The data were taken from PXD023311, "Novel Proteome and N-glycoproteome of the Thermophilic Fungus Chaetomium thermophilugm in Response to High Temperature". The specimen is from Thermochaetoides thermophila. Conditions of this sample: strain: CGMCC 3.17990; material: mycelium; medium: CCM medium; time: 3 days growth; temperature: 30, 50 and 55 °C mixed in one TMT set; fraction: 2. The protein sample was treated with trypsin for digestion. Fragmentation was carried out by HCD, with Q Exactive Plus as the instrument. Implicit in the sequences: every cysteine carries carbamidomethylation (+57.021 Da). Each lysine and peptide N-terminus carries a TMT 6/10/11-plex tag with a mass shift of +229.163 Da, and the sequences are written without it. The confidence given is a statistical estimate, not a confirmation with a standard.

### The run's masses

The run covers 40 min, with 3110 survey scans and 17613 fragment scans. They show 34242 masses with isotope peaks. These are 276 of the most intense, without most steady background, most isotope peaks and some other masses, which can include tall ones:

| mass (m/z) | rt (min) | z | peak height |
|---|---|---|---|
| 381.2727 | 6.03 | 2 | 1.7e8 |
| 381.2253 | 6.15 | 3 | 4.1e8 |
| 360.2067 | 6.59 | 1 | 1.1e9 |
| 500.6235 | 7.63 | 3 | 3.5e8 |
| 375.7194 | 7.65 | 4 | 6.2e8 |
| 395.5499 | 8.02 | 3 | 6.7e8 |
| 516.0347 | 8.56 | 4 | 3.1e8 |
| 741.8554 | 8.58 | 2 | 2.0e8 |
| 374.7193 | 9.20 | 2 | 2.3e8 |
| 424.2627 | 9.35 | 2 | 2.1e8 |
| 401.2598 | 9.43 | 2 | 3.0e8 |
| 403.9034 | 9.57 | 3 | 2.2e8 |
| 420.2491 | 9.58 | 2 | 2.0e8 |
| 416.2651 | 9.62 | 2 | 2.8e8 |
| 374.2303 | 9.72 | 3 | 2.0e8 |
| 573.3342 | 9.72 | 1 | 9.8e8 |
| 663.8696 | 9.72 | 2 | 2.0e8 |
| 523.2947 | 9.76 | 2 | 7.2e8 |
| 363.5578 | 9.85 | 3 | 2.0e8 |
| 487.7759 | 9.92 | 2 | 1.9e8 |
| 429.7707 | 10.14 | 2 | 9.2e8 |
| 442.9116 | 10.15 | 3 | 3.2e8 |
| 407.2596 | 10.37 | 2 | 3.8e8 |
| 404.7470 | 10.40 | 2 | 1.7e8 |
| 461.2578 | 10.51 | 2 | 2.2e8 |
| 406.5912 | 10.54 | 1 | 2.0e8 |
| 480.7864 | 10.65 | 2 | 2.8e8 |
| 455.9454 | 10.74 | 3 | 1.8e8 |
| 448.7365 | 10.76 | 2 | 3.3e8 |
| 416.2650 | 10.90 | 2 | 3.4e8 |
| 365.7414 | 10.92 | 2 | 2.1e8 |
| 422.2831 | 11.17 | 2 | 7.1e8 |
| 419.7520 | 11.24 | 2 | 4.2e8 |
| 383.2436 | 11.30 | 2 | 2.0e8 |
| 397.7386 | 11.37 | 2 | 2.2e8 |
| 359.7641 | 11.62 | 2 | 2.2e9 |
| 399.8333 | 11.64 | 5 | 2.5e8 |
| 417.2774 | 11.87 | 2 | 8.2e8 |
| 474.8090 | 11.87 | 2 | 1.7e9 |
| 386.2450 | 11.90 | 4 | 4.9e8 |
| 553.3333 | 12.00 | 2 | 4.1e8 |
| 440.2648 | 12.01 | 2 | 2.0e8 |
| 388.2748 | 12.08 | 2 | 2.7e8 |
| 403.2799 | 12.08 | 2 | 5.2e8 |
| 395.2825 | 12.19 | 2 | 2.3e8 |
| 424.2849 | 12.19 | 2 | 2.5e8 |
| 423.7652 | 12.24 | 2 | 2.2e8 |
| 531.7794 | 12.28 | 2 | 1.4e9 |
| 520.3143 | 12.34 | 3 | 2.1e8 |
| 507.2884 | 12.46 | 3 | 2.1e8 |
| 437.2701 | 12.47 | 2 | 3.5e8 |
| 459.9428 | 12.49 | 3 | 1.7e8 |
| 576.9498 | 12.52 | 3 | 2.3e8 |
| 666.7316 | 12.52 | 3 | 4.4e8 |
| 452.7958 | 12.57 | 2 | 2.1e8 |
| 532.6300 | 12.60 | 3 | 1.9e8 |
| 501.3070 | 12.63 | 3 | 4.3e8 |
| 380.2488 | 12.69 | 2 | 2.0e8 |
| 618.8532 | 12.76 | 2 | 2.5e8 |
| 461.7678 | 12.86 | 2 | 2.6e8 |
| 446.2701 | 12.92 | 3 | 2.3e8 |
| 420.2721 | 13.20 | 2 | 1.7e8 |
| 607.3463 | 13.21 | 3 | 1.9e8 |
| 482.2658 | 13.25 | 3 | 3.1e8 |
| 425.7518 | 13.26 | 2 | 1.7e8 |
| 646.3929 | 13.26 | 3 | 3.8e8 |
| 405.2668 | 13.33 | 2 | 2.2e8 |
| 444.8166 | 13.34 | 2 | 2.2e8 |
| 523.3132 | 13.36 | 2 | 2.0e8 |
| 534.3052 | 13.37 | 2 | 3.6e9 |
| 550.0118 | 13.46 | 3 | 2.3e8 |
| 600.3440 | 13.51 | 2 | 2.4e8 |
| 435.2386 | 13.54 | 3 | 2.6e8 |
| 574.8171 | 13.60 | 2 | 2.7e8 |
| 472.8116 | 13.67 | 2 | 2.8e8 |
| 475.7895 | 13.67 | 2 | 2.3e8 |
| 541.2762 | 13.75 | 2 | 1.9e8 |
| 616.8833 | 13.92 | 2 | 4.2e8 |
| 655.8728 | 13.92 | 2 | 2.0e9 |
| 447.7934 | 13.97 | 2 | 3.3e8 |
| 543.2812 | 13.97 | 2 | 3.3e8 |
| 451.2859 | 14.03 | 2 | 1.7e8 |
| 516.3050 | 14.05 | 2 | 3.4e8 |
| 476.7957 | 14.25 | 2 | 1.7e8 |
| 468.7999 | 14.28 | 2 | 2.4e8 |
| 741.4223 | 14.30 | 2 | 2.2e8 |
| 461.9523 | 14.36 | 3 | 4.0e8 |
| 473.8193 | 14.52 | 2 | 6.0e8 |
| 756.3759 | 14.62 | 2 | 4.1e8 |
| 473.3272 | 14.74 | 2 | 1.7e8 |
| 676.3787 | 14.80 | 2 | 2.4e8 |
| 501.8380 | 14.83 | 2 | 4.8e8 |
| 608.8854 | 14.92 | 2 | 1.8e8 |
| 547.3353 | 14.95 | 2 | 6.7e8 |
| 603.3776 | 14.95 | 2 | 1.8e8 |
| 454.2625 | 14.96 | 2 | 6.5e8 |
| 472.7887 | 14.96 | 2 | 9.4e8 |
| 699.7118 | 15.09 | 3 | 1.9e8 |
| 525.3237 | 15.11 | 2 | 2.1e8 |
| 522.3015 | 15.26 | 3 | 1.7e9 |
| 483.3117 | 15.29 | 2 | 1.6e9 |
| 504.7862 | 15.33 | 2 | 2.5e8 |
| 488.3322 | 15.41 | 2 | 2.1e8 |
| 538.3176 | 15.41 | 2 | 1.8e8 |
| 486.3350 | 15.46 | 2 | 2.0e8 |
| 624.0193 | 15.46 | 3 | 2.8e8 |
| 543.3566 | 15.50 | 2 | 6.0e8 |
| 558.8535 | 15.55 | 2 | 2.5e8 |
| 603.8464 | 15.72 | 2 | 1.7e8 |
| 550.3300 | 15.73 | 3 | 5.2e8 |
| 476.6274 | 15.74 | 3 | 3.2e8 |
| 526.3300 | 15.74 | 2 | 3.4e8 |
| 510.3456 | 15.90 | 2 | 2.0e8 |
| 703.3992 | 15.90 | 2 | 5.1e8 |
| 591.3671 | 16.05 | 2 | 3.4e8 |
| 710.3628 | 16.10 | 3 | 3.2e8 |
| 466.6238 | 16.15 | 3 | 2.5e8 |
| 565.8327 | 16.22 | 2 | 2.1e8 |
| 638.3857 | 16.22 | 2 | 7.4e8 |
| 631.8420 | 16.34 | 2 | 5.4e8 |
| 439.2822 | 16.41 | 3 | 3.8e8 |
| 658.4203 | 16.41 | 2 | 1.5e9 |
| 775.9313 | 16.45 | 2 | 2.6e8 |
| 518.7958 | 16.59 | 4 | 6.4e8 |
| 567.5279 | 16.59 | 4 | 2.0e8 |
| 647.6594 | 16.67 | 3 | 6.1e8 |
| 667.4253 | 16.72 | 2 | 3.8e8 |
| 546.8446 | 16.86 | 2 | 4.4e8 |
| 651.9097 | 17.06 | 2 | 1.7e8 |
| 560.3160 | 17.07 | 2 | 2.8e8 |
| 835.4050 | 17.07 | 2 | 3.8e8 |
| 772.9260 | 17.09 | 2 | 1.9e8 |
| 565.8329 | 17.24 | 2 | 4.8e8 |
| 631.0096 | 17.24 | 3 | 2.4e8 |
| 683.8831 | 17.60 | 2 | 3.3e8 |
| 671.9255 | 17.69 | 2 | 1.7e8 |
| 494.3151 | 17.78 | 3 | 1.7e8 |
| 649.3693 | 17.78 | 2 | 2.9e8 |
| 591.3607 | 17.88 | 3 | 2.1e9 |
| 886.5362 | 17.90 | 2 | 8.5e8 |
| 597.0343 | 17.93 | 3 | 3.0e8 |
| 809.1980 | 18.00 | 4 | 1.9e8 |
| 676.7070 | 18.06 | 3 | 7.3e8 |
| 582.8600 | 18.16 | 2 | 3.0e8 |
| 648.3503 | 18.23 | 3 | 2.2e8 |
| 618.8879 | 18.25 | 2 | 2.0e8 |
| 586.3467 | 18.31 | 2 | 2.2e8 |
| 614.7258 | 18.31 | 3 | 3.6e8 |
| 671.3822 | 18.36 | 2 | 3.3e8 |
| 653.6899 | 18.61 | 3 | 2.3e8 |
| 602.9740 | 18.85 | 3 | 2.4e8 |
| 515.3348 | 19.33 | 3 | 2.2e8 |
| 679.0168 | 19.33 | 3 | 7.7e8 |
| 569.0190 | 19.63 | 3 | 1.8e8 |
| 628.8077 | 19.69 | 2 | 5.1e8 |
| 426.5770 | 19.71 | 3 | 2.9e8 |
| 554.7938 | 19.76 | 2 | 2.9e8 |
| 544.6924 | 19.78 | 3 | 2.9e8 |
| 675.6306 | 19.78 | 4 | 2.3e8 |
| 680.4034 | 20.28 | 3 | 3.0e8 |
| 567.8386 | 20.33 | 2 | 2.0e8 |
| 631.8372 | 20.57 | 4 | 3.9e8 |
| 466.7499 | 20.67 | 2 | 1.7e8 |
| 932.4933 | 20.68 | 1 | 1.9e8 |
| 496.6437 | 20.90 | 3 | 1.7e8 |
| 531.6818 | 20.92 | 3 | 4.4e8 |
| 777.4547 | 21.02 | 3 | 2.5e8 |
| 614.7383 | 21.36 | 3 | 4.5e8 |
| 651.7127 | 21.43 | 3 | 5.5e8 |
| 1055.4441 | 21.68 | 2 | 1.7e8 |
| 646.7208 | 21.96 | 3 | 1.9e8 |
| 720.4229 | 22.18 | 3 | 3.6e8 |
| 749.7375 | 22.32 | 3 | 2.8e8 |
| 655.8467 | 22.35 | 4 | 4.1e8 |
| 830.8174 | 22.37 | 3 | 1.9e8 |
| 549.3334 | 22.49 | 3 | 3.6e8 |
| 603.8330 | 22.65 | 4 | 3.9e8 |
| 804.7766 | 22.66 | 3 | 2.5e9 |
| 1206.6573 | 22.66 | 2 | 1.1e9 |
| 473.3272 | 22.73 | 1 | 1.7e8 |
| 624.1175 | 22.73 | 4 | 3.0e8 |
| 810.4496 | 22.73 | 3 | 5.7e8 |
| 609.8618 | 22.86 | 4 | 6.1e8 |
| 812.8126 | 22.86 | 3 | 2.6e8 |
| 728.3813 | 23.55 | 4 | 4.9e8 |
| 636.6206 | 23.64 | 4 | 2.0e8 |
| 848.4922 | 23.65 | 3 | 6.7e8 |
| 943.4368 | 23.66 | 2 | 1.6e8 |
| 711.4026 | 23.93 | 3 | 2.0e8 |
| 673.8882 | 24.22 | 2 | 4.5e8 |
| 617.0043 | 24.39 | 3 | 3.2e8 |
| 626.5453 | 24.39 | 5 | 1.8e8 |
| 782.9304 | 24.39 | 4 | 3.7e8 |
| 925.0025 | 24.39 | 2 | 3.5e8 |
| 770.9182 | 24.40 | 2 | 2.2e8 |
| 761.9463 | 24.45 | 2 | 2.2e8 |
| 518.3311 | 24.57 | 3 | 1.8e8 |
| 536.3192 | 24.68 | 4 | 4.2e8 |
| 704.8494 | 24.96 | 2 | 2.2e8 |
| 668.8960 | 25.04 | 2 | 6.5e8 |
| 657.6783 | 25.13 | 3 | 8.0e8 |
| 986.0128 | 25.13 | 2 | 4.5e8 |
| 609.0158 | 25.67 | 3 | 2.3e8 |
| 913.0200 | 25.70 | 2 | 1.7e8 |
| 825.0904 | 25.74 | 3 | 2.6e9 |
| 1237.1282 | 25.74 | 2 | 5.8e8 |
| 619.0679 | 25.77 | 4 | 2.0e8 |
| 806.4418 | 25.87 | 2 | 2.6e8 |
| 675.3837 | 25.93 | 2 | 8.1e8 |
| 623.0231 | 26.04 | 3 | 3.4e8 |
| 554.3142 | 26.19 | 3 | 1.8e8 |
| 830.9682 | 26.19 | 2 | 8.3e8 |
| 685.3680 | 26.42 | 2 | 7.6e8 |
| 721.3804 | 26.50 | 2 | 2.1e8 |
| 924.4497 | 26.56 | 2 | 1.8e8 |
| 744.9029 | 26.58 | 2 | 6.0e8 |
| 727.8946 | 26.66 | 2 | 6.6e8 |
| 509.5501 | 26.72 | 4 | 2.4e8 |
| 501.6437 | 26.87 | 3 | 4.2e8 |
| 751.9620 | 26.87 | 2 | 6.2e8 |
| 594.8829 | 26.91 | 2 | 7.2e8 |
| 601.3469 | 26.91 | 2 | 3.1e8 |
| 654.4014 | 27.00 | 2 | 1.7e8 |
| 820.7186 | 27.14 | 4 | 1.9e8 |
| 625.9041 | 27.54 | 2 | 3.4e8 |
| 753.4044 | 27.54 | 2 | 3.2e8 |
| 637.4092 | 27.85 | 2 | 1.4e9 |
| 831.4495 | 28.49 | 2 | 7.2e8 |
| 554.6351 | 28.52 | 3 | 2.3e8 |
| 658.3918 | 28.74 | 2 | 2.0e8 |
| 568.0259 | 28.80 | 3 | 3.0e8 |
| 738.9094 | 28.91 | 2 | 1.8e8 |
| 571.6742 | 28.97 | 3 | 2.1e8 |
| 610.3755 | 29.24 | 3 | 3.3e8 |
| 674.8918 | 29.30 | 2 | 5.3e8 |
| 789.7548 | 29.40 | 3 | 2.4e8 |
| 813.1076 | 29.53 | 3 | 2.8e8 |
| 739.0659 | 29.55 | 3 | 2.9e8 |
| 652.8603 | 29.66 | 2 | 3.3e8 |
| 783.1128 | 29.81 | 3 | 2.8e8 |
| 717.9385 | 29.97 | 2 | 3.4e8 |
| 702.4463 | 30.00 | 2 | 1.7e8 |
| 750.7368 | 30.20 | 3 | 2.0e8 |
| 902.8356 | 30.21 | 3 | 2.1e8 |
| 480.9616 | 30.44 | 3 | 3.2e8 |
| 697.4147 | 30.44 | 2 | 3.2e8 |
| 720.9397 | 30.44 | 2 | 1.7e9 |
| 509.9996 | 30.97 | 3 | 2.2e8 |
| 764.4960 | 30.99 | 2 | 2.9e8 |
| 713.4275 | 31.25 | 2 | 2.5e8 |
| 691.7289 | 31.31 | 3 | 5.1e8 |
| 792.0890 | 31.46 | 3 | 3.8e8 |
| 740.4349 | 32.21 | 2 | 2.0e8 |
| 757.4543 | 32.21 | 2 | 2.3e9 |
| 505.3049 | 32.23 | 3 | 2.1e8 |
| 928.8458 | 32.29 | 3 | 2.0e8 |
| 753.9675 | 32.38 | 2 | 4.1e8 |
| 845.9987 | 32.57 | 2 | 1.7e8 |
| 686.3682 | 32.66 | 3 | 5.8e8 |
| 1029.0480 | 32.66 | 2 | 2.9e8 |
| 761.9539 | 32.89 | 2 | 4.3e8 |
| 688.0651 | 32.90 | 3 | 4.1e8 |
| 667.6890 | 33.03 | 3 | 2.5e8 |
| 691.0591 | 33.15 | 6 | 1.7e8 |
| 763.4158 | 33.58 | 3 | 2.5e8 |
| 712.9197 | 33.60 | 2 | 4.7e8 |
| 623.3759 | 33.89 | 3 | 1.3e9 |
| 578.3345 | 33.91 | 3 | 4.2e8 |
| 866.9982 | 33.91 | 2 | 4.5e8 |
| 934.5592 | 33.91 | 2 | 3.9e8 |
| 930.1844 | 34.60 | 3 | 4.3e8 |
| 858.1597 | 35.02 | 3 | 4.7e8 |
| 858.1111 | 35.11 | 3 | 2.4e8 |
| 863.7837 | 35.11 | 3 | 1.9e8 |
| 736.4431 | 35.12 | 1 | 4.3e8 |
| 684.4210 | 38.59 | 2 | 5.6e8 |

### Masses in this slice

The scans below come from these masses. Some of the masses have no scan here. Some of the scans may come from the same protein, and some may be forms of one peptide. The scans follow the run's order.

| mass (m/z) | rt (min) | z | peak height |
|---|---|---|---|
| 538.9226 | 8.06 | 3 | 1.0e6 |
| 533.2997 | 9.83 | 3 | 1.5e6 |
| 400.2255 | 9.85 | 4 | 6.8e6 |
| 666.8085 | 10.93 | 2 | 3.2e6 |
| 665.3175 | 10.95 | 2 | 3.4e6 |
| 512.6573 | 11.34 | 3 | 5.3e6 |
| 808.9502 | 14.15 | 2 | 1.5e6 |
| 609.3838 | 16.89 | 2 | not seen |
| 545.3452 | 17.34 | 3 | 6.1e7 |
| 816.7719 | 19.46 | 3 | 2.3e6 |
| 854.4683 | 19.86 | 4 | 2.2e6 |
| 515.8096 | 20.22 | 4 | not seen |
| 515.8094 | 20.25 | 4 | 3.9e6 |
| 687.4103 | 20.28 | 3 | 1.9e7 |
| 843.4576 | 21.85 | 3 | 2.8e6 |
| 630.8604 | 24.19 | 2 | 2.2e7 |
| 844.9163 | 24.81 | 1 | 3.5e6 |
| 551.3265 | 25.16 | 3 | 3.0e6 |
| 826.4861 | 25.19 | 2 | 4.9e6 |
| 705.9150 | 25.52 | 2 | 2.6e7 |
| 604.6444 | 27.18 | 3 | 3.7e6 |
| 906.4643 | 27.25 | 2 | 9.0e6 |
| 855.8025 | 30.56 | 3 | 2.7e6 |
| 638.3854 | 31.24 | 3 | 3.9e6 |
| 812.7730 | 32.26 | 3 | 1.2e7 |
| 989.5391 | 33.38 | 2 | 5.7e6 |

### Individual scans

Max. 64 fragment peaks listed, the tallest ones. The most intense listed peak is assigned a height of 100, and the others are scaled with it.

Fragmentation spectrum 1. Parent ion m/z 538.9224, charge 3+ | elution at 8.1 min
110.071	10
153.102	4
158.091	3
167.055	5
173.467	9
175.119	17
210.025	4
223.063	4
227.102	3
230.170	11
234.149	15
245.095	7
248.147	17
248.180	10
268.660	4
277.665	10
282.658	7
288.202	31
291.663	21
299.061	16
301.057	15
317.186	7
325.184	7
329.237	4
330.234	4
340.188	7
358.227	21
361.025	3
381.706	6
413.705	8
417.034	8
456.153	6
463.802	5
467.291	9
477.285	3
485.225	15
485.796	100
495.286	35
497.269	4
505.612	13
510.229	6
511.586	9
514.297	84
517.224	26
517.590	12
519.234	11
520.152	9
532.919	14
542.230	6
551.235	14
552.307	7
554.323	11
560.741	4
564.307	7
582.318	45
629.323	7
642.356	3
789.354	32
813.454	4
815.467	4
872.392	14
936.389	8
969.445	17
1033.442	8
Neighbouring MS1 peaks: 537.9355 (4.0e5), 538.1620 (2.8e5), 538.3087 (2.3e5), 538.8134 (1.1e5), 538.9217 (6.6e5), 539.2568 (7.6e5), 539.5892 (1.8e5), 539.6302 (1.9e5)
Peptide matches:
  QHSPM(ox)CDPELR, 99%
Source protein: Zinc finger domain-containing protein (CTHT_0058170, G0SCR6, Chaetomium thermophilum)
Fragment annotation:
110.071,imm H
158.091,y1-17
175.119,y1
227.102,internal PE
230.170,tag ion
245.095,internal PM(ox)
248.147,b2^2
282.658,b3-18^2
288.202,y2
291.663,b3^2
330.234,a1
340.188,b4^2
358.227,b1
413.705,b5^2
467.291,a2
485.225,y8-64^2
495.286,b2
497.269,y4-17
514.297,y4
517.224,y8^2
517.590,prec-64^3
520.152,internal PM(ox)CD
532.919,prec-18^3
542.230,b7-18^2
551.235,b7^2
554.323,a3
560.741,y9^2
564.307,b3-18
582.318,b3
629.323,y5
789.354,y6
872.392,y7-64
936.389,y7
969.445,y8-64
1033.442,y8

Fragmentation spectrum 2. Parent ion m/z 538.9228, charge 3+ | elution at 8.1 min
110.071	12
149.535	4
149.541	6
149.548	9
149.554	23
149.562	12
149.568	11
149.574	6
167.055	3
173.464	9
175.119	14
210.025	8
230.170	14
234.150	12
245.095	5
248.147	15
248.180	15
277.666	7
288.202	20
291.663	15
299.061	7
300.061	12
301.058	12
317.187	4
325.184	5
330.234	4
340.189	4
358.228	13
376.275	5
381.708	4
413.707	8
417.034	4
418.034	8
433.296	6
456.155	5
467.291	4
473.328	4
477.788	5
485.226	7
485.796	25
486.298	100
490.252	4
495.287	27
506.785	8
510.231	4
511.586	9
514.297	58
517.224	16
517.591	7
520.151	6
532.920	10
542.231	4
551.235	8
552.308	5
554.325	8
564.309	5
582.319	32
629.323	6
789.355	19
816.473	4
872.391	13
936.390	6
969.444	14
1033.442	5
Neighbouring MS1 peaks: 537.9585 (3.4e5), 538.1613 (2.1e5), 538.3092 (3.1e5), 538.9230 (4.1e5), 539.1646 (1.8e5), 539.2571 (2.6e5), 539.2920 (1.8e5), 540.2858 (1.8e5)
The same precursor as scan 1 and at about the same time. Recurring here: scan 1's y1, y2, y4, y5, y6, y7, y8 and y8^2.
Peptide matches:
  QHSPM(ox)CDPELR, 99%
Source protein: Zinc finger domain-containing protein (CTHT_0058170, G0SCR6, Chaetomium thermophilum)
Fragment annotation:
110.071,imm H
175.119,y1
230.170,tag ion
245.095,internal PM(ox)
248.147,b2^2
288.202,y2
291.663,b3^2
330.234,a1
340.189,b4^2
358.228,b1
413.707,b5^2
467.291,a2
485.226,y8-64^2
495.287,b2
514.297,y4
517.224,y8^2
517.591,prec-64^3
520.151,internal PM(ox)CD
532.920,prec-18^3
542.231,b7-18^2
551.235,b7^2
554.325,a3
564.309,b3-18
582.319,b3
629.323,y5
789.355,y6
872.391,y7-64
936.390,y7
969.444,y8-64
1033.442,y8

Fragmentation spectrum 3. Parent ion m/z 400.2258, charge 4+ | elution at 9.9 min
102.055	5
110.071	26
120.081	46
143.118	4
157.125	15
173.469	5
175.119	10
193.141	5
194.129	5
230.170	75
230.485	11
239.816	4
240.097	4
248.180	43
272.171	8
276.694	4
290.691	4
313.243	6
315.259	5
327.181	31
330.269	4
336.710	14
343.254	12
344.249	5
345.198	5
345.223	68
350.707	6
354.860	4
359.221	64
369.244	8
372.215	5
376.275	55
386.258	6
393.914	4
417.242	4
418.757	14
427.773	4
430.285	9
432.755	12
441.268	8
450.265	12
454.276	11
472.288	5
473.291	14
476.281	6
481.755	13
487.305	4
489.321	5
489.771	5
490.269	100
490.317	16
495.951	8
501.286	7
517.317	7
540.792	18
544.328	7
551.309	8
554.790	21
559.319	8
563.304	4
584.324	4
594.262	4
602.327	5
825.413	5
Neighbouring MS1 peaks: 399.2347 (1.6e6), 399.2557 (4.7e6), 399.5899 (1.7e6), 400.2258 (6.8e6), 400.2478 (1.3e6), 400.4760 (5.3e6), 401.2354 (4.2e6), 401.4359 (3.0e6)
Peptide matches:
  RPPHFDENK, 99%
Source protein: Probable dipeptidyl-aminopeptidase B (CTHT_0073090, G0SHR4, Chaetomium thermophilum)
Fragment annotation:
102.055,imm E
110.071,imm H
120.081,imm F
230.170,tag ion
239.816,b4^3
290.691,b3^2
327.181,b6^3
350.707,b4-17^2
359.221,b4^2
376.275,y1
432.755,b5^2
473.291,y2-17
481.755,b6-17^2
490.269,b6^2
490.317,y2
554.790,b7^2
594.262,internal PPHFD
602.327,y3-17

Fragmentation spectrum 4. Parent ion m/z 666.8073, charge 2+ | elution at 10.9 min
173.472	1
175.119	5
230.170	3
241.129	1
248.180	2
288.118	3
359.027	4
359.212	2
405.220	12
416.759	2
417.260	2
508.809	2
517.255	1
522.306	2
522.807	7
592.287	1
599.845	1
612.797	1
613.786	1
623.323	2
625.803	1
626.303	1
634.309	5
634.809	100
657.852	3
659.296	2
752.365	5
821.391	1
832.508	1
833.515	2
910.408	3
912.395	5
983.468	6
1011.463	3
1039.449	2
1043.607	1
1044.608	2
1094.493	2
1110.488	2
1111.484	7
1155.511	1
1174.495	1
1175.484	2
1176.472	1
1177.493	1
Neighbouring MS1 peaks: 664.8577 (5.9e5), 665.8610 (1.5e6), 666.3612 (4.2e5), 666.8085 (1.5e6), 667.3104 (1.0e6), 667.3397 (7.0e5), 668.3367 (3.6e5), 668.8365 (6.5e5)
Peptide matches:
  ETYECVM(ox)R, 90%
Source protein: Ribonucleoside-diphosphate reductase (CTHT_0007080, G0RYL1, Chaetomium thermophilum)
Fragment annotation:
175.119,y1
230.170,tag ion
359.212,b1
517.255,y4-64
623.323,b3
634.809,prec-64^2
752.365,b4
910.408,y7-64
912.395,b5
983.468,a6
1011.463,b6
1094.493,b7-64

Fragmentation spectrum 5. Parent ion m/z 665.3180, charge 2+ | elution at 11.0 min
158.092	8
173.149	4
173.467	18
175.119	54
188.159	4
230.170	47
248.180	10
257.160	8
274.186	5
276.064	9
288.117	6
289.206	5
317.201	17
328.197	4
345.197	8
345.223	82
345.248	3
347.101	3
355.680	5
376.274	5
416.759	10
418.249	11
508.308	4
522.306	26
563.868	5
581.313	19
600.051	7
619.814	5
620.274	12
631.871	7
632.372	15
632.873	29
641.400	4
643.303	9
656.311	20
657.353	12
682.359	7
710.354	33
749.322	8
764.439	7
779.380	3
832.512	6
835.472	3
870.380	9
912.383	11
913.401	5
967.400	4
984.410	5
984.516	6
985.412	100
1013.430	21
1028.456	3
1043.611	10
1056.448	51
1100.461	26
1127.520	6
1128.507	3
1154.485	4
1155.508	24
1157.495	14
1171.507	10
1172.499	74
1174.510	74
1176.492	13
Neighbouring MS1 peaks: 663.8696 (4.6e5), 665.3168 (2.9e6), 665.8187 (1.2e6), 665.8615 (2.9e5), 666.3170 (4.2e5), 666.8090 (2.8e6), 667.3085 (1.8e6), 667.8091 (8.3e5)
Peptide matches:
  STYECDAVR, 99%
Source protein: Putative phosphoinositide binding protein (CTHT_0051170, G0SDB4, Chaetomium thermophilum)
Fragment annotation:
158.092,y1-17
175.119,y1
230.170,tag ion
257.160,y2-17
274.186,y2
276.064,internal CD
289.206,a1
317.201,b1
328.197,y3-17
345.223,y3
347.101,internal CDA
418.249,b2
581.313,b3
620.274,y5
656.311,prec-18^2
682.359,a4
710.354,b4
749.322,y6
870.380,b5
912.383,y7
967.400,b6-18
985.412,b6
1013.430,y8
1028.456,a7
1056.448,b7
1127.520,a8
1155.508,b8

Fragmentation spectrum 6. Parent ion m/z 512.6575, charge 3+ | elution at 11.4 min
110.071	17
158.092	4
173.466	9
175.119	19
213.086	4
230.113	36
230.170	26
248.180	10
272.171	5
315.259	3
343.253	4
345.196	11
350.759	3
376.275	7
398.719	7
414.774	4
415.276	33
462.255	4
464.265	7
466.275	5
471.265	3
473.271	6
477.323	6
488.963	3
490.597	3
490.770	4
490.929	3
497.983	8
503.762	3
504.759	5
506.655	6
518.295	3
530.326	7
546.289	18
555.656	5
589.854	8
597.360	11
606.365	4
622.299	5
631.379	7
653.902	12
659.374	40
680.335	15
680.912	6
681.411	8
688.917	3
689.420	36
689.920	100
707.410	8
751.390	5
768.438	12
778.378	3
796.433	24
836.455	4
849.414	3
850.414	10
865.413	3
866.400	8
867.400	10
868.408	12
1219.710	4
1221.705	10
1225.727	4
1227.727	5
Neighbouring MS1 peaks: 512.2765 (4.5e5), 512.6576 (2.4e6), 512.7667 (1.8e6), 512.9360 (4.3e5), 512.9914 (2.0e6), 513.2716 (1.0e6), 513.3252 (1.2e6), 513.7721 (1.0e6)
Peptide matches:
  IKETETK, 90%
Source protein: DUF1640 domain-containing protein (CTHT_0072940, G0SHP9, Chaetomium thermophilum)
Fragment annotation:
230.170,tag ion
315.259,a1
343.253,b1
350.759,b2^2
376.275,y1
415.276,b3^2
477.323,y2
506.655,prec-18^3
530.326,b5^2
597.360,y6^2
606.365,y3
707.410,y4
836.455,y5

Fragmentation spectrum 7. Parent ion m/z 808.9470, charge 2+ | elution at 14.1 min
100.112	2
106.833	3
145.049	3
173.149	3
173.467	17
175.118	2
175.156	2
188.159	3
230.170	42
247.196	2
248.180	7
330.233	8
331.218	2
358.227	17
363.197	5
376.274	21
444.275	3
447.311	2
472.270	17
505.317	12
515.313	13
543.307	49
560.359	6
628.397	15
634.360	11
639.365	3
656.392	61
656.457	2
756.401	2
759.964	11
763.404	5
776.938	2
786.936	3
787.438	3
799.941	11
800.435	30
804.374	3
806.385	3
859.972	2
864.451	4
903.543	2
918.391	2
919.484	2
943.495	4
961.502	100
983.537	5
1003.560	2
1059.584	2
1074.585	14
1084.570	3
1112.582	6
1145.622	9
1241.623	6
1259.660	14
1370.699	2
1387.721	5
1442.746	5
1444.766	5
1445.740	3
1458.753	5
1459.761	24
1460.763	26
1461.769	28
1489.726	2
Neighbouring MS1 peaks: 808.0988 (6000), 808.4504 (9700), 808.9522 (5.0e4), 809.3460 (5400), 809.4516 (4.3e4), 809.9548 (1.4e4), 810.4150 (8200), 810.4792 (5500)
Peptide matches:
  QNALPTEEEK, 99%
Source protein: Putative phosphoinositide binding protein (CTHT_0051170, G0SDB4, Chaetomium thermophilum)
Fragment annotation:
230.170,tag ion
330.233,a1
358.227,b1
376.274,y1
444.275,a2
472.270,b2
505.317,y2
515.313,a3
543.307,b3
628.397,a4
634.360,y3
639.365,b4-17
656.392,b4
763.404,y4
799.941,prec-18^2
800.435,prec-17^2
864.451,y5
943.495,y6-18
961.502,y6
983.537,b7
1074.585,y7
1112.582,b8
1145.622,y8
1241.623,b9
1259.660,y9

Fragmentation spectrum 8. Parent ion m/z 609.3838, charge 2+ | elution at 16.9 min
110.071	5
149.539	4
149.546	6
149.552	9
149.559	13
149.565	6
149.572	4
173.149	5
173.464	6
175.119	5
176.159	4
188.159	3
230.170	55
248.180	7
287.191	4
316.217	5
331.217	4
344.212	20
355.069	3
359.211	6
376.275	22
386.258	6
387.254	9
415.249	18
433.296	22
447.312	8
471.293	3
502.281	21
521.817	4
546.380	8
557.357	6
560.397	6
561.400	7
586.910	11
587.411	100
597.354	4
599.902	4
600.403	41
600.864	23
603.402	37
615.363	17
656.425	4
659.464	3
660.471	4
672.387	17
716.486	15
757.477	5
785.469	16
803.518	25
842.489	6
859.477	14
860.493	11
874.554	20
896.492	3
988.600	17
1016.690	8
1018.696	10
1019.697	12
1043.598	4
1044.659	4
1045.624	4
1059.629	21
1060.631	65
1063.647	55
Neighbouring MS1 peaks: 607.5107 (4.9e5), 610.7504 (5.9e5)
Peptide matches:
  NASLGLGK, 99%
Source protein: Transcription initiation factor TFIID subunit 4 (CTHT_0006710, G0RYH5, Chaetomium thermophilum)
Fragment annotation:
230.170,tag ion
316.217,a1
344.212,b1
376.275,y1
387.254,a2
415.249,b2
433.296,y2
502.281,b3
546.380,y3
597.354,b4-18
600.864,prec-17^2
603.402,y4
615.363,b4
672.387,b5
716.486,y5
757.477,a6
785.469,b6
803.518,y6
842.489,b7
874.554,y7

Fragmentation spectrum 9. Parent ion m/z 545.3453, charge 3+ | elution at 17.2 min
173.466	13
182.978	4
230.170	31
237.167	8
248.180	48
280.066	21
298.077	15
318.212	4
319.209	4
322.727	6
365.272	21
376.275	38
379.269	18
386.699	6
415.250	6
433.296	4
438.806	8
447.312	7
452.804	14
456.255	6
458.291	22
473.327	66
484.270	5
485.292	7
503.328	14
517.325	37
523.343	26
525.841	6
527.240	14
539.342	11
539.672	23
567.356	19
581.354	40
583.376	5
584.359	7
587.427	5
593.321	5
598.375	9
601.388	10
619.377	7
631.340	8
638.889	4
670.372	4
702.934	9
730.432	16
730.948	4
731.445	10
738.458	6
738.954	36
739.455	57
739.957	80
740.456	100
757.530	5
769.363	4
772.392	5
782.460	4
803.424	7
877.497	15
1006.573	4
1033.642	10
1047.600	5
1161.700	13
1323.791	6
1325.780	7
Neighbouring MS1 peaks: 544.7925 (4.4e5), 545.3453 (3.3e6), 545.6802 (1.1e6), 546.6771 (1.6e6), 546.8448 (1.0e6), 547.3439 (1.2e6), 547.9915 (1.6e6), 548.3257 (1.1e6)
Peptide matches:
  KGIFEQPK, 99%
Source protein: Histone H1 (CTHT_0017090, G0S2F9, Chaetomium thermophilum)
Fragment annotation:
230.170,tag ion
237.167,y2^2
322.727,b2^2
376.275,y1
379.269,b3^2
452.804,b4^2
473.327,y2
517.325,b5^2
539.342,prec-18^3
539.672,prec-17^3
581.354,b6^2
583.376,y3-18
584.359,y3-17
587.427,b1
601.388,y3
730.432,y4
757.530,b3
877.497,y5
1033.642,b5
1047.600,y7
1161.700,b6

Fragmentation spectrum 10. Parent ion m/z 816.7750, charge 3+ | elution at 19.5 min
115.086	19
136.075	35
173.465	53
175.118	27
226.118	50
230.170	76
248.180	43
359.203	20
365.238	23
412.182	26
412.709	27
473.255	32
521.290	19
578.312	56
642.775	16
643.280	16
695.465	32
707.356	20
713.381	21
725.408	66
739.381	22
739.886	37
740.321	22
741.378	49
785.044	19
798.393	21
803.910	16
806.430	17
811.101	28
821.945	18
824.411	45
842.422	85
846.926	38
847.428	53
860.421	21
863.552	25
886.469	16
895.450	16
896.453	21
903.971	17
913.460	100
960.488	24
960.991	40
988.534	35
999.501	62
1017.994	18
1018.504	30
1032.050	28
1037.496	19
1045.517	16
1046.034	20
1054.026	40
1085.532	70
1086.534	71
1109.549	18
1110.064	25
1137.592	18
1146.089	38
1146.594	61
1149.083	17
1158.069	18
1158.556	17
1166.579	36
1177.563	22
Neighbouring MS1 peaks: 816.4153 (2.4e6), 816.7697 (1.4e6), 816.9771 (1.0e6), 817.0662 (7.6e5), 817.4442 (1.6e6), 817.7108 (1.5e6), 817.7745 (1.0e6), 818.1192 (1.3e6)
Peptide matches:
  QDSFVSAGAKPISMANPNR, 90%
Source protein: Zinc finger domain-containing protein (CTHT_0058170, G0SCR6, Chaetomium thermophilum)
Fragment annotation:
175.118,y1
230.170,tag ion
473.255,b2
707.356,b4
725.408,b10^2
806.430,b5
811.101,prec-17^3
821.945,y14^2
988.534,y17^2
999.501,y9
1032.050,b16^2
1046.034,y18^2
1137.592,b18^2

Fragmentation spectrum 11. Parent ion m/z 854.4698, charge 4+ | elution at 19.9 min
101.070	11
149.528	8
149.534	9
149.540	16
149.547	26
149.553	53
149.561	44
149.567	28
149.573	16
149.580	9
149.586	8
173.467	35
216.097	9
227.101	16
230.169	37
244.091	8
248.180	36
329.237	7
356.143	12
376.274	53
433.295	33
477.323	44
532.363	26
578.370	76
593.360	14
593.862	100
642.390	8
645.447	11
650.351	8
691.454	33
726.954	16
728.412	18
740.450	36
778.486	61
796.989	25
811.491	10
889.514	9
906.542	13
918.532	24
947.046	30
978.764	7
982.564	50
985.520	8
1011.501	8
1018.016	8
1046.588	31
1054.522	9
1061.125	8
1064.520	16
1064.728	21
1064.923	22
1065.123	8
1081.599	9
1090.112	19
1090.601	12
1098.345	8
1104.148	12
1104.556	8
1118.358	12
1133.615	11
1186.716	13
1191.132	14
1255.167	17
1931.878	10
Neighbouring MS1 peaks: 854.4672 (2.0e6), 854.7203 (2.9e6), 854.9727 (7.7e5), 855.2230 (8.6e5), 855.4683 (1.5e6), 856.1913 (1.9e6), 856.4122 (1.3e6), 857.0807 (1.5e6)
Peptide matches:
  VVNADTKPPVLNEGAQSSDQQSLTTK, 99%
Source protein: Putative phosphoinositide binding protein (CTHT_0051170, G0SDB4, Chaetomium thermophilum)
Fragment annotation:
101.070,imm Q
216.097,internal QS
230.169,tag ion
244.091,internal NE
329.237,b1
376.274,y1
477.323,y2
578.370,y3
593.862,b7^2
642.390,b8^2
650.351,internal PPVLNE
691.454,y4
728.412,b5
740.450,b10^2
778.486,y5
796.989,b11^2
889.514,y6-17
906.542,y6
918.532,b13^2
947.046,b14^2
982.564,b15^2
1018.016,y17^2
1046.588,b16^2
1081.599,b17-17^2
1090.112,b17^2
1133.615,b18^2
1186.716,b7
1191.132,b19^2
1255.167,b20^2

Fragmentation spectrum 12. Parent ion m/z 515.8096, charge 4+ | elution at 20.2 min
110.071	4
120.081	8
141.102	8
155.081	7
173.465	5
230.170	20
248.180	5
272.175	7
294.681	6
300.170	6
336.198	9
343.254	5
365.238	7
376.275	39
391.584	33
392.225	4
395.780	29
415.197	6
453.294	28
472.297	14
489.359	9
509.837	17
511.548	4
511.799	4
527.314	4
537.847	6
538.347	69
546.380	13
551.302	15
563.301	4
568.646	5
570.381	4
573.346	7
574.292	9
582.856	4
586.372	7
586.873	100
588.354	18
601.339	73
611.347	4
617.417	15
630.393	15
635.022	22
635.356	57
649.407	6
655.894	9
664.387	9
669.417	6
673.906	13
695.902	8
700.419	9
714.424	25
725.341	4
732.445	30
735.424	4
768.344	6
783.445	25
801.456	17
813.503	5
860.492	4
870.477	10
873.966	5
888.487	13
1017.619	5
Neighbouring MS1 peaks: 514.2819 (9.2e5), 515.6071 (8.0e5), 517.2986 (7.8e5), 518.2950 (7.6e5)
Peptide matches:
  LEEISSPGLDGKK, 99%
Source protein: Ribonucleoside-diphosphate reductase (CTHT_0007080, G0RYL1, Chaetomium thermophilum)
Fragment annotation:
155.081,internal PG
230.170,tag ion
343.254,b1
376.275,y1
391.584,y7^3
395.780,y3^2
453.294,y4^2
472.297,b2
509.837,y5^2
538.347,y6^2
573.346,a3
586.873,y7^2
601.339,b3
630.393,y8^2
673.906,y9^2
714.424,b4
783.445,b5-18
801.456,b5
860.492,a6
870.477,b6-18
888.487,b6

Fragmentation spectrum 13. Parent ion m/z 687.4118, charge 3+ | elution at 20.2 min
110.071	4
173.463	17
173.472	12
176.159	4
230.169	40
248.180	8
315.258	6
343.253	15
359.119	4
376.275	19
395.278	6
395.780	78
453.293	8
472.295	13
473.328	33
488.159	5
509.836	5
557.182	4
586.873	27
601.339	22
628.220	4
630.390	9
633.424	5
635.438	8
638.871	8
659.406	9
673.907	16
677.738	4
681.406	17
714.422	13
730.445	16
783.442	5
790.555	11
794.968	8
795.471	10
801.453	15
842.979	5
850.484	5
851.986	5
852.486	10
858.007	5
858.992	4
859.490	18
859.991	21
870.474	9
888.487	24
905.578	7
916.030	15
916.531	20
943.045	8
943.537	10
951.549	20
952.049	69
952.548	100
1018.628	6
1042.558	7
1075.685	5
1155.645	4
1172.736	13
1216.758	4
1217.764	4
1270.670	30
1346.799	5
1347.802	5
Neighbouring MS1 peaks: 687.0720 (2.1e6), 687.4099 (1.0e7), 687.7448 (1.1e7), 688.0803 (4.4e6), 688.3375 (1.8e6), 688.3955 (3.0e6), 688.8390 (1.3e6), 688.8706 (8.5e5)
Same neutral mass as scan 12, in a different charge state and at about the same time. Recurring here: scan 12's b6, y1, y3^2, y4^2, y5^2, y7^2, y8^2 and y9^2.
Peptide matches:
  LEEISSPGLDGKK, 99%
Source protein: Ribonucleoside-diphosphate reductase (CTHT_0007080, G0RYL1, Chaetomium thermophilum)
Fragment annotation:
230.169,tag ion
315.258,a1
343.253,b1
376.275,y1
395.780,y3^2
453.293,y4^2
472.295,b2
509.836,y5^2
586.873,y7^2
601.339,b3
630.390,y8^2
673.907,y9^2
681.406,prec-18^3
714.422,b4
730.445,y10^2
783.442,b5-18
790.555,y3
794.968,y11^2
795.471,y11^2 13C
801.453,b5
842.979,b12^2
850.484,y12-18^2
859.490,y12^2
859.991,y12^2 13C
870.474,b6-18
888.487,b6
905.578,y4
1042.558,b8
1075.685,y6
1155.645,b9
1172.736,y7
1270.670,b10
1346.799,y9
1347.802,y9 13C

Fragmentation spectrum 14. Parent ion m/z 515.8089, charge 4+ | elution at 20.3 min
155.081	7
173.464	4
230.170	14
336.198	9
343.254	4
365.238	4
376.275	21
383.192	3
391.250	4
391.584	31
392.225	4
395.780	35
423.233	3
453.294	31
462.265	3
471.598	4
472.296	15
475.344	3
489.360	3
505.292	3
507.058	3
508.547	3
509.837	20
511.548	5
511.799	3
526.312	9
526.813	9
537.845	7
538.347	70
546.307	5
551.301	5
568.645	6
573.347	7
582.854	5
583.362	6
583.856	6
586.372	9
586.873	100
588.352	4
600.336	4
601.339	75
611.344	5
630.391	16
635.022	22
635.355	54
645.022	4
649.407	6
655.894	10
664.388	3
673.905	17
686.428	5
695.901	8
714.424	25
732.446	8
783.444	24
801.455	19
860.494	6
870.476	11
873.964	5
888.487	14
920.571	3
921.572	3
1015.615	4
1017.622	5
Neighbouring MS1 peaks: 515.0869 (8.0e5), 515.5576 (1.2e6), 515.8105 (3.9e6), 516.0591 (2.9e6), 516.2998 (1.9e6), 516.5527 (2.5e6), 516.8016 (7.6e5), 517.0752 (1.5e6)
Same precursor as scan 12 and at about the same time. The peaks in common include that scan's y3^2, y4^2, y5^2, y6^2, y7^2, y7^3, y8^2 and y9^2.
Peptide matches:
  LEEISSPGLDGKK, 99%
Source protein: Ribonucleoside-diphosphate reductase (CTHT_0007080, G0RYL1, Chaetomium thermophilum)
Fragment annotation:
155.081,internal PG
230.170,tag ion
343.254,b1
376.275,y1
383.192,internal PGLD
391.584,y7^3
395.780,y3^2
453.294,y4^2
472.296,b2
509.837,y5^2
511.548,prec-17^4
511.799,prec-17^4 13C
538.347,y6^2
573.347,a3
586.873,y7^2
601.339,b3
630.391,y8^2
673.905,y9^2
686.428,a4
714.424,b4
783.444,b5-18
801.455,b5
860.494,a6
870.476,b6-18
888.487,b6

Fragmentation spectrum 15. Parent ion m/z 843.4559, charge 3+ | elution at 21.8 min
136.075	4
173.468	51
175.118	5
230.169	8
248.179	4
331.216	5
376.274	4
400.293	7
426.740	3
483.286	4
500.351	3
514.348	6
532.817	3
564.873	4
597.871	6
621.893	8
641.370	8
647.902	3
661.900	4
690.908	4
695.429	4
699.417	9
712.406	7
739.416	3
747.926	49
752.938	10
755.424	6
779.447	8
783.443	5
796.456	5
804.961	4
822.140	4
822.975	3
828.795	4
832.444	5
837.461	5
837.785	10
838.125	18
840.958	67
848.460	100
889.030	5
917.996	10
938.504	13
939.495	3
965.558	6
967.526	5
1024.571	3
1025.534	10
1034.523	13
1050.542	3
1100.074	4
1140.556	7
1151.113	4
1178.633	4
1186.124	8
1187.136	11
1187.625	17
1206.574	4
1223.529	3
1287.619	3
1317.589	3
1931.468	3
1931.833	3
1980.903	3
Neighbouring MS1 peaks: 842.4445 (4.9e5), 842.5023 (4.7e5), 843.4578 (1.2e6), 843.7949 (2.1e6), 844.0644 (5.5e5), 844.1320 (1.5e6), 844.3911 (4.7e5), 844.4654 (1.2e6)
Peptide matches:
  TVGERPIVIQGN(deam)ADPGVLYGSR, 85%
  anything else, 15%
Source protein: Uroporphyrinogen decarboxylase (CTHT_0053660, G0SBI1, Chaetomium thermophilum)
Fragment annotation:
136.075,imm Y
175.118,y1
230.169,tag ion
331.216,b1
426.740,b6-17^2
483.286,b7-17^2
532.817,b8-17^2
597.871,b9^2
661.900,b10^2
739.416,b12-17^2
747.926,b12^2
755.424,b5-17
783.443,b13^2
832.444,b14-17^2
837.461,prec-18^3
837.785,prec-17^3
838.125,prec-17^3 13C
840.958,b14^2
848.460,y8
917.996,b16^2
965.558,b7-17
967.526,b17^2
1034.523,y10
1206.574,y12

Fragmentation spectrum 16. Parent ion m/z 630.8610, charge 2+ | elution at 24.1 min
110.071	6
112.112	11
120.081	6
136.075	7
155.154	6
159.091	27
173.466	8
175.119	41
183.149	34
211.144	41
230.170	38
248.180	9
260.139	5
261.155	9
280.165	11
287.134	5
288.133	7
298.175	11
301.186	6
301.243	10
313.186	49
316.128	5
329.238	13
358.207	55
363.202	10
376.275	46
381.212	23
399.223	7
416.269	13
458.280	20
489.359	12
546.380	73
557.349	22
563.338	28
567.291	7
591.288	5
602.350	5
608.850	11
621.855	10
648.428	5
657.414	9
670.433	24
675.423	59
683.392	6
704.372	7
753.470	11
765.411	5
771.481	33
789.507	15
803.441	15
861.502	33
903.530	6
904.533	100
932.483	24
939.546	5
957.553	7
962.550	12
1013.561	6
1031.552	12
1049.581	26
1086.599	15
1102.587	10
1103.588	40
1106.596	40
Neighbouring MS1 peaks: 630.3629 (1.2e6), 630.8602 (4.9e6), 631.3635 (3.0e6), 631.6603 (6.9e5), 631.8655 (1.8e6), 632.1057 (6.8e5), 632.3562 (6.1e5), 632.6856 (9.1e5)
Peptide matches:
  VEVITWER, 99%
Source protein: Ubiquinone biosynthesis protein (CTHT_0048540, G0SB15, Chaetomium thermophilum)
Fragment annotation:
159.091,imm W
175.119,y1
230.170,tag ion
287.134,y2-17
301.243,a1
329.238,b1
458.280,b2
557.349,b3
591.288,y4
621.855,prec-18^2
670.433,b4
704.372,y5
753.470,b5-18
771.481,b5
803.441,y6
932.483,y7
939.546,b6-18
957.553,b6
1086.599,b7

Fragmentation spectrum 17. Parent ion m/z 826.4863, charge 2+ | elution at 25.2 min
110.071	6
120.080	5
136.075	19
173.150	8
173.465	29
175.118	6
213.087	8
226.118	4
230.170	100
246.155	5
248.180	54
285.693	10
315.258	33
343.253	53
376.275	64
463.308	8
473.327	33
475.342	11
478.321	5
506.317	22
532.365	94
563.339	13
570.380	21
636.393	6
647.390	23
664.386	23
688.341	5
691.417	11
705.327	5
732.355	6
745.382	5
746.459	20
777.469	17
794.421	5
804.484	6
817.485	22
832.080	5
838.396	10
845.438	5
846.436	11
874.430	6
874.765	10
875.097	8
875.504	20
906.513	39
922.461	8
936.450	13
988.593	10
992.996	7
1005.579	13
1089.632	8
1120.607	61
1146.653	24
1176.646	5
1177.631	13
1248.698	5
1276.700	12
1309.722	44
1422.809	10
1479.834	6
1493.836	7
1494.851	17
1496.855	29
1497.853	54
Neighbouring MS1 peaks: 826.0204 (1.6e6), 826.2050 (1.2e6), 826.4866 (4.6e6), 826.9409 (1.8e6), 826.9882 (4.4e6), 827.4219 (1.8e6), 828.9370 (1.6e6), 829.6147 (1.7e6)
Peptide matches:
  IYGTIEVDGVK, 99%
Source protein: Probable dipeptidyl-aminopeptidase B (CTHT_0073090, G0SHR4, Chaetomium thermophilum)
Fragment annotation:
136.075,imm Y
230.170,tag ion
315.258,a1
343.253,b1
376.275,y1
475.342,y2
478.321,a2
506.317,b2
532.365,y3
563.339,b3
636.393,a4
647.390,y4
664.386,b4
746.459,y5
777.469,b5
817.485,prec-18^2
875.504,y6
906.513,b6
988.593,y7
1005.579,b7
1089.632,y8
1120.607,b8
1146.653,y9
1177.631,b9
1248.698,a10
1276.700,b10
1309.722,y10

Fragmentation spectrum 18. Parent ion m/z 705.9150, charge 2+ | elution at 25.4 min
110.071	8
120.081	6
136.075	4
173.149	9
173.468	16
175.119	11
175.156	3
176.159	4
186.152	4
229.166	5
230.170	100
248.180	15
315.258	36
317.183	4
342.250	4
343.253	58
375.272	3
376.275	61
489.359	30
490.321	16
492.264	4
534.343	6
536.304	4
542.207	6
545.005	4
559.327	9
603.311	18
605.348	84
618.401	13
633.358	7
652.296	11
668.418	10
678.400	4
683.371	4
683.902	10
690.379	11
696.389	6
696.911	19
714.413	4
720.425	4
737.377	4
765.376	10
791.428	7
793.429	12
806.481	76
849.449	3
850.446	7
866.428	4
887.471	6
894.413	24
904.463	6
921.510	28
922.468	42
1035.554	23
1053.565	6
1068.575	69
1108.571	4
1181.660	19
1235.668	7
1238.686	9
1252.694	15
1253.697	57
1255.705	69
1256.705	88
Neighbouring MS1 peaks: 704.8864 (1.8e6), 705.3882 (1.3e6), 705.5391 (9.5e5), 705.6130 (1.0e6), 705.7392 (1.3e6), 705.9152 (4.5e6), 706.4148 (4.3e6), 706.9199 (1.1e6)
Peptide matches:
  IFDTSEIK, 99%
Source protein: NADH:ubiquinone reductase (non-electrogenic) (CTHT_0027180, G0S6X2, Chaetomium thermophilum)
Fragment annotation:
120.081,imm F
230.170,tag ion
315.258,a1
343.253,b1
376.275,y1
489.359,y2
490.321,b2
605.348,b3
618.401,y3
696.911,prec-18^2
793.429,b5
806.481,y5
904.463,b6-18
921.510,y6
922.468,b6
1035.554,b7
1068.575,y7

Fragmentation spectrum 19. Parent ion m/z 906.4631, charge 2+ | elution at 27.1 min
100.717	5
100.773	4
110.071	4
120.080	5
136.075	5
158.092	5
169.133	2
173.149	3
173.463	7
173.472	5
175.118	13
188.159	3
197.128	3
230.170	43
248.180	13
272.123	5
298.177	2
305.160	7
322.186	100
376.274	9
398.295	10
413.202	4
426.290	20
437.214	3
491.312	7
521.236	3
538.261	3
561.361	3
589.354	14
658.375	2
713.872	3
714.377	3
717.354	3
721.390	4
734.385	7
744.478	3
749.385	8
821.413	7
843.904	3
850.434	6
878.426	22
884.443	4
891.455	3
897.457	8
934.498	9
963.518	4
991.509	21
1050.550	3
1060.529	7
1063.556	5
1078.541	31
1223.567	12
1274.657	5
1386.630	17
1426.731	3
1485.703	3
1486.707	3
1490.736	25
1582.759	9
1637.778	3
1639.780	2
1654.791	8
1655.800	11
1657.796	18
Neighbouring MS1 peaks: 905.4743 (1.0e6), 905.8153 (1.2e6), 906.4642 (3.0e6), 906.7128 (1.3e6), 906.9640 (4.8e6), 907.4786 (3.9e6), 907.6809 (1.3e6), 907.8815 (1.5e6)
Peptide matches:
  PVYCELSPVTDFR, 99%
Source protein: Putative splicing factor (CTHT_0056140, G0SC69, Chaetomium thermophilum)
Fragment annotation:
120.080,imm F
136.075,imm Y
158.092,y1-17
169.133,internal PV-28
175.118,y1
197.128,internal PV
230.170,tag ion
298.177,internal LSP
305.160,y2-17
322.186,y2
398.295,a2
413.202,internal PVTD
426.290,b2
437.214,y3
521.236,y4-17
538.261,y4
561.361,a3
589.354,b3
717.354,y6-17
721.390,a4
734.385,y6
749.385,b4
821.413,y7
850.434,a5
878.426,b5
897.457,prec-18^2
934.498,y8
963.518,a6
991.509,b6
1050.550,a7
1060.529,b7-18
1078.541,b7
1223.567,y10
1274.657,b9
1386.630,y11
1485.703,y12
1486.707,y12 13C
1490.736,b11

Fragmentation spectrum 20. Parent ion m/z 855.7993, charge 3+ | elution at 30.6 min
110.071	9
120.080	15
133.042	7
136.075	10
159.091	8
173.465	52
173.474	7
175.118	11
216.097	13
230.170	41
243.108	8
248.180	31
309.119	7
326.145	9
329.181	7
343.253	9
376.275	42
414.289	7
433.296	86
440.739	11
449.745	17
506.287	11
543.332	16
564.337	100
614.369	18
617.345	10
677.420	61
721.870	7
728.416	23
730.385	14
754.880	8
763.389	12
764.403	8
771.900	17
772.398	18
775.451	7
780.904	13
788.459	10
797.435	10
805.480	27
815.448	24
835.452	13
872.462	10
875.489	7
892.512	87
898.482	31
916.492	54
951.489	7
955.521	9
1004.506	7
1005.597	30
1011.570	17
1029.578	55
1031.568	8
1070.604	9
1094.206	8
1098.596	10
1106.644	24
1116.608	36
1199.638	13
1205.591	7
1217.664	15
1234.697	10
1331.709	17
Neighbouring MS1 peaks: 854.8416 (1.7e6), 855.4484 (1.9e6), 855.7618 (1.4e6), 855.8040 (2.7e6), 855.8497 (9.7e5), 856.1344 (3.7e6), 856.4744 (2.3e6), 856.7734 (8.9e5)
Peptide matches:
  LAEANSTLSTNQTLSQLMGK, 99%
Source protein: Transcription initiation factor TFIID subunit 4 (CTHT_0006710, G0RYH5, Chaetomium thermophilum)
Fragment annotation:
216.097,internal TN
230.170,tag ion
243.108,internal NQ
329.181,internal LSQ
343.253,b1
376.275,y1
414.289,b2
433.296,y2
543.332,b3
564.337,y3
614.369,b4
677.420,y4
728.416,b5
788.459,y5-17
797.435,b6-18
805.480,y5
815.448,b6
875.489,y6-17
892.512,y6
898.482,b7-18
916.492,b7
1005.597,y7
1011.570,b8-18
1029.578,b8
1098.596,b9-18
1106.644,y8
1116.608,b9
1199.638,b10-18
1217.664,b10
1234.697,y9
1331.709,b11

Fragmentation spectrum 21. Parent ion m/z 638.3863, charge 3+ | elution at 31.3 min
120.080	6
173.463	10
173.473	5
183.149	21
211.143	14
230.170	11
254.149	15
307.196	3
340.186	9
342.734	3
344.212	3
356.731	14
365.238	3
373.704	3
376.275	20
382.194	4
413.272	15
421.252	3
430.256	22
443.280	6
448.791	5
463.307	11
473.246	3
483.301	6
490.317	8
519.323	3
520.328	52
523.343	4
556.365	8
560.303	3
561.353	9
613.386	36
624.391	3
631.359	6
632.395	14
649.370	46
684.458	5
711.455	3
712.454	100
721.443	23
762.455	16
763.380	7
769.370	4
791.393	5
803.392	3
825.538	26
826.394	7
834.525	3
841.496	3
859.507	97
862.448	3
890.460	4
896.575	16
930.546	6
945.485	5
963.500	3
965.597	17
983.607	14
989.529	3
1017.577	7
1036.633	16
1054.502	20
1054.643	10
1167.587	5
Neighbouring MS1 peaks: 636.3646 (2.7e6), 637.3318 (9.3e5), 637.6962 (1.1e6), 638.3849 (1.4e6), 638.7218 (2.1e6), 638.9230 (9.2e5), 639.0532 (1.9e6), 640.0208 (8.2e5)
Peptide matches:
  NVLGVLASAPLEGSK, 99%
Source protein: Putative phosphoinositide binding protein (CTHT_0051170, G0SDB4, Chaetomium thermophilum)
Fragment annotation:
183.149,internal PL-28
211.143,internal PL
230.170,tag ion
340.186,internal PLE
344.212,b1
376.275,y1
421.252,y6-18^2
430.256,y6^2
443.280,b2
463.307,y2
520.328,y3
556.365,b3
613.386,b4
631.359,y4-18
649.370,y4
684.458,a5
712.454,b5
762.455,y5
825.538,b6
841.496,y6-18
859.507,y6
896.575,b7
930.546,y7
965.597,b8-18
983.607,b8
1017.577,y8
1036.633,b9-18
1054.643,b9

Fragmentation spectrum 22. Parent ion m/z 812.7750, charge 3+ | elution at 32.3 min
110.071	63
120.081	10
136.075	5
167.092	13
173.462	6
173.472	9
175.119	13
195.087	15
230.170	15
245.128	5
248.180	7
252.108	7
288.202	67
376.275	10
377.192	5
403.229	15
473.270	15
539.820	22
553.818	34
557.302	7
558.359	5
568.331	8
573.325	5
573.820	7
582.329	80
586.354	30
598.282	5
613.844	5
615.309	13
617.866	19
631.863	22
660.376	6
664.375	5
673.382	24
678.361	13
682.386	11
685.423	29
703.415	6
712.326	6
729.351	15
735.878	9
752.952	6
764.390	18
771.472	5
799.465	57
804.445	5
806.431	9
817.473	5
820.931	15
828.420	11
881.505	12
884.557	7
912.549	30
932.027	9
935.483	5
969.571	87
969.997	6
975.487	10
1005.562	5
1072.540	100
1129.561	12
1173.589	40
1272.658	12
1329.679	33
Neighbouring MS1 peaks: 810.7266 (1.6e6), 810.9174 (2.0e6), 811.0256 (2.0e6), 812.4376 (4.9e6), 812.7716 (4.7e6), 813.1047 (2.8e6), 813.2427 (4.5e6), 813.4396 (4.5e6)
Peptide matches:
  GWIVNLGHGVTPFVNPDDLR via the M+1 peak, 99%
Source protein: Uroporphyrinogen decarboxylase (CTHT_0053660, G0SBI1, Chaetomium thermophilum)
Fragment annotation:
110.071,imm H
120.081,imm F
167.092,internal GH-28
175.119,y1
195.087,internal GH
230.170,tag ion
245.128,internal PF
252.108,internal GHG
288.202,y2
403.229,y3
473.270,b2
553.818,b8^2
558.359,a3
573.325,b9-18^2
573.820,b9-17^2
582.329,b9^2
586.354,b3
598.282,y5-17
615.309,y5
631.863,b10^2
673.382,b11-18^2
682.386,b11^2
685.423,b4
712.326,y6-17
729.351,y6
771.472,a5
799.465,b5
804.445,b13^2
806.431,prec-18^3
828.420,y7
884.557,a6
912.549,b6
969.571,b7
975.487,y8
1072.540,y9
1173.589,y10
1272.658,y11
1329.679,y12

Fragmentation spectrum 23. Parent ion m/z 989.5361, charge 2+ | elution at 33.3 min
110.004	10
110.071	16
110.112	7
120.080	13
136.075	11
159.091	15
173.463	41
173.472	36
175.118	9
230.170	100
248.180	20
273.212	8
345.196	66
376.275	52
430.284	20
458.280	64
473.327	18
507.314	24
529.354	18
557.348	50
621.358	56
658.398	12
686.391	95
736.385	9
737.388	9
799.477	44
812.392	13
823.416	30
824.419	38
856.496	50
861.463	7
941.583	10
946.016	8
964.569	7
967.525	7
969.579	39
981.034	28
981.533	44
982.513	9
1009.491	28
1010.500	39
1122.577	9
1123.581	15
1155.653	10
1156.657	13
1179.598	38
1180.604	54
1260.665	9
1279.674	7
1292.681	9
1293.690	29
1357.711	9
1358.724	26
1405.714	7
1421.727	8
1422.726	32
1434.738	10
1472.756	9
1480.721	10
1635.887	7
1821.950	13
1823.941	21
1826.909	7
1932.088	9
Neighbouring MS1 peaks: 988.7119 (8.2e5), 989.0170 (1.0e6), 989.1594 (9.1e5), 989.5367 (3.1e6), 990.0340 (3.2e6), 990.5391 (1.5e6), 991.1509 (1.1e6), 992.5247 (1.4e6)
Peptide matches:
  DLVELGLWSDNMK, 99%
Source protein: Ribonucleoside-diphosphate reductase (CTHT_0007080, G0RYL1, Chaetomium thermophilum)
Fragment annotation:
159.091,imm W
230.170,tag ion
345.196,b1
376.275,y1
430.284,a2
458.280,b2
507.314,y2
529.354,a3
557.348,b3
621.358,y3
658.398,a4
686.391,b4
736.385,y4
799.477,b5
823.416,y5
856.496,b6
941.583,a7
969.579,b7
1009.491,y6
1122.577,y7
1155.653,b8
1156.657,b8 13C
1179.598,y8
1180.604,y8 13C
1292.681,y9
1357.711,b10
1421.727,y10

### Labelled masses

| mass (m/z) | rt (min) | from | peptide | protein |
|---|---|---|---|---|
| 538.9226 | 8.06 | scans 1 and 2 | QHSPM(ox)CDPELR | Zinc finger domain-containing protein (G0SCR6) |
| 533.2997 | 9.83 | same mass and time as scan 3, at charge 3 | RPPHFDENK | Probable dipeptidyl-aminopeptidase B (G0SHR4) |
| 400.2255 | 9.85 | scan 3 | RPPHFDENK | Probable dipeptidyl-aminopeptidase B (G0SHR4) |
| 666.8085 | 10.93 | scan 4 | ETYECVM(ox)R | Ribonucleoside-diphosphate reductase (G0RYL1) |
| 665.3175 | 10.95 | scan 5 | STYECDAVR | Putative phosphoinositide binding protein (G0SDB4) |
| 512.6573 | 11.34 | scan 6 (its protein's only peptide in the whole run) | IKETETK | DUF1640 domain-containing protein (G0SHP9) (rests on one peptide) |
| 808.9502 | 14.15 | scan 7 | QNALPTEEEK | Putative phosphoinositide binding protein (G0SDB4) |
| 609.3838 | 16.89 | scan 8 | NASLGLGK | Transcription initiation factor TFIID subunit 4 (G0RYH5) |
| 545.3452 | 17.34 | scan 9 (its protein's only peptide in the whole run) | KGIFEQPK | Histone H1 (G0S2F9) (rests on one peptide) |
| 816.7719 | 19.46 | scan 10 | QDSFVSAGAKPISMANPNR | Zinc finger domain-containing protein (G0SCR6) |
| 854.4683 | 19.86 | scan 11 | VVNADTKPPVLNEGAQSSDQQSLTTK | Putative phosphoinositide binding protein (G0SDB4) |
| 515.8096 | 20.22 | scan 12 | LEEISSPGLDGKK | Ribonucleoside-diphosphate reductase (G0RYL1) |
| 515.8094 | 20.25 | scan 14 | LEEISSPGLDGKK | Ribonucleoside-diphosphate reductase (G0RYL1) |
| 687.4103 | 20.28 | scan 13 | LEEISSPGLDGKK | Ribonucleoside-diphosphate reductase (G0RYL1) |
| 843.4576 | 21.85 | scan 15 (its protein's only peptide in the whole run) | TVGERPIVIQGN(deam)ADPGVLYGSR | Uroporphyrinogen decarboxylase (G0SBI1) (rests on one peptide) |
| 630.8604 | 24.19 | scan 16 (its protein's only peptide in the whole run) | VEVITWER | Ubiquinone biosynthesis protein (G0SB15) (rests on one peptide) |
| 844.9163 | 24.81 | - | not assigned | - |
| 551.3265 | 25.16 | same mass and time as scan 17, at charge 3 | IYGTIEVDGVK | Probable dipeptidyl-aminopeptidase B (G0SHR4) |
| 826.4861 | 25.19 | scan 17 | IYGTIEVDGVK | Probable dipeptidyl-aminopeptidase B (G0SHR4) |
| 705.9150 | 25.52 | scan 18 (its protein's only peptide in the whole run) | IFDTSEIK | NADH:ubiquinone reductase (non-electrogenic) (G0S6X2) (rests on one peptide) |
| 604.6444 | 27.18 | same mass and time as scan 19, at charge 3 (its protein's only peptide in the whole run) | PVYCELSPVTDFR | Putative splicing factor (G0SC69) (rests on one peptide) |
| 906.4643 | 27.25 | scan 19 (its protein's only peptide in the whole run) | PVYCELSPVTDFR | Putative splicing factor (G0SC69) (rests on one peptide) |
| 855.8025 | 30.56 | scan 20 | LAEANSTLSTNQTLSQLMGK | Transcription initiation factor TFIID subunit 4 (G0RYH5) |
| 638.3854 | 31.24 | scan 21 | NVLGVLASAPLEGSK | Putative phosphoinositide binding protein (G0SDB4) |
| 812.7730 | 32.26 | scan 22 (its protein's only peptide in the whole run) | GWIVNLGHGVTPFVNPDDLR via the M+1 peak | Uroporphyrinogen decarboxylase (G0SBI1) (rests on one peptide) |
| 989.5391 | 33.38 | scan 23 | DLVELGLWSDNMK | Ribonucleoside-diphosphate reductase (G0RYL1) |

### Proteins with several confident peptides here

- Scans 1, 2 and 10: 2 peptides of Zinc finger domain-containing protein (CTHT_0058170, G0SCR6, Chaetomium thermophilum). These scans cover residues 168-186 and 645-655 of its 703 residues.
- Scans 3 and 17: 2 peptides of Probable dipeptidyl-aminopeptidase B (CTHT_0073090, G0SHR4, Chaetomium thermophilum). These scans cover residues 650-660 and 667-675 of its 923 residues.
- Scans 4, 12, 13, 14 and 23: 3 peptides of Ribonucleoside-diphosphate reductase (CTHT_0007080, G0RYL1, Chaetomium thermophilum). These scans cover residues 119-126, 645-657 and 859-871 of its 910 residues.
- Scans 5, 7, 11 and 21: 4 peptides of Putative phosphoinositide binding protein (CTHT_0051170, G0SDB4, Chaetomium thermophilum). These scans cover residues 61-86, 328-336, 709-723 and 1003-1012 of its 1087 residues.
- Scans 8 and 20: 2 peptides of Transcription initiation factor TFIID subunit 4 (CTHT_0006710, G0RYH5, Chaetomium thermophilum). These scans cover residues 400-407 and 613-632 of its 738 residues.
- Scans 15 and 22: 2 peptides of Uroporphyrinogen decarboxylase (CTHT_0053660, G0SBI1, Chaetomium thermophilum). These scans cover residues 294-315 and 337-356 of its 372 residues.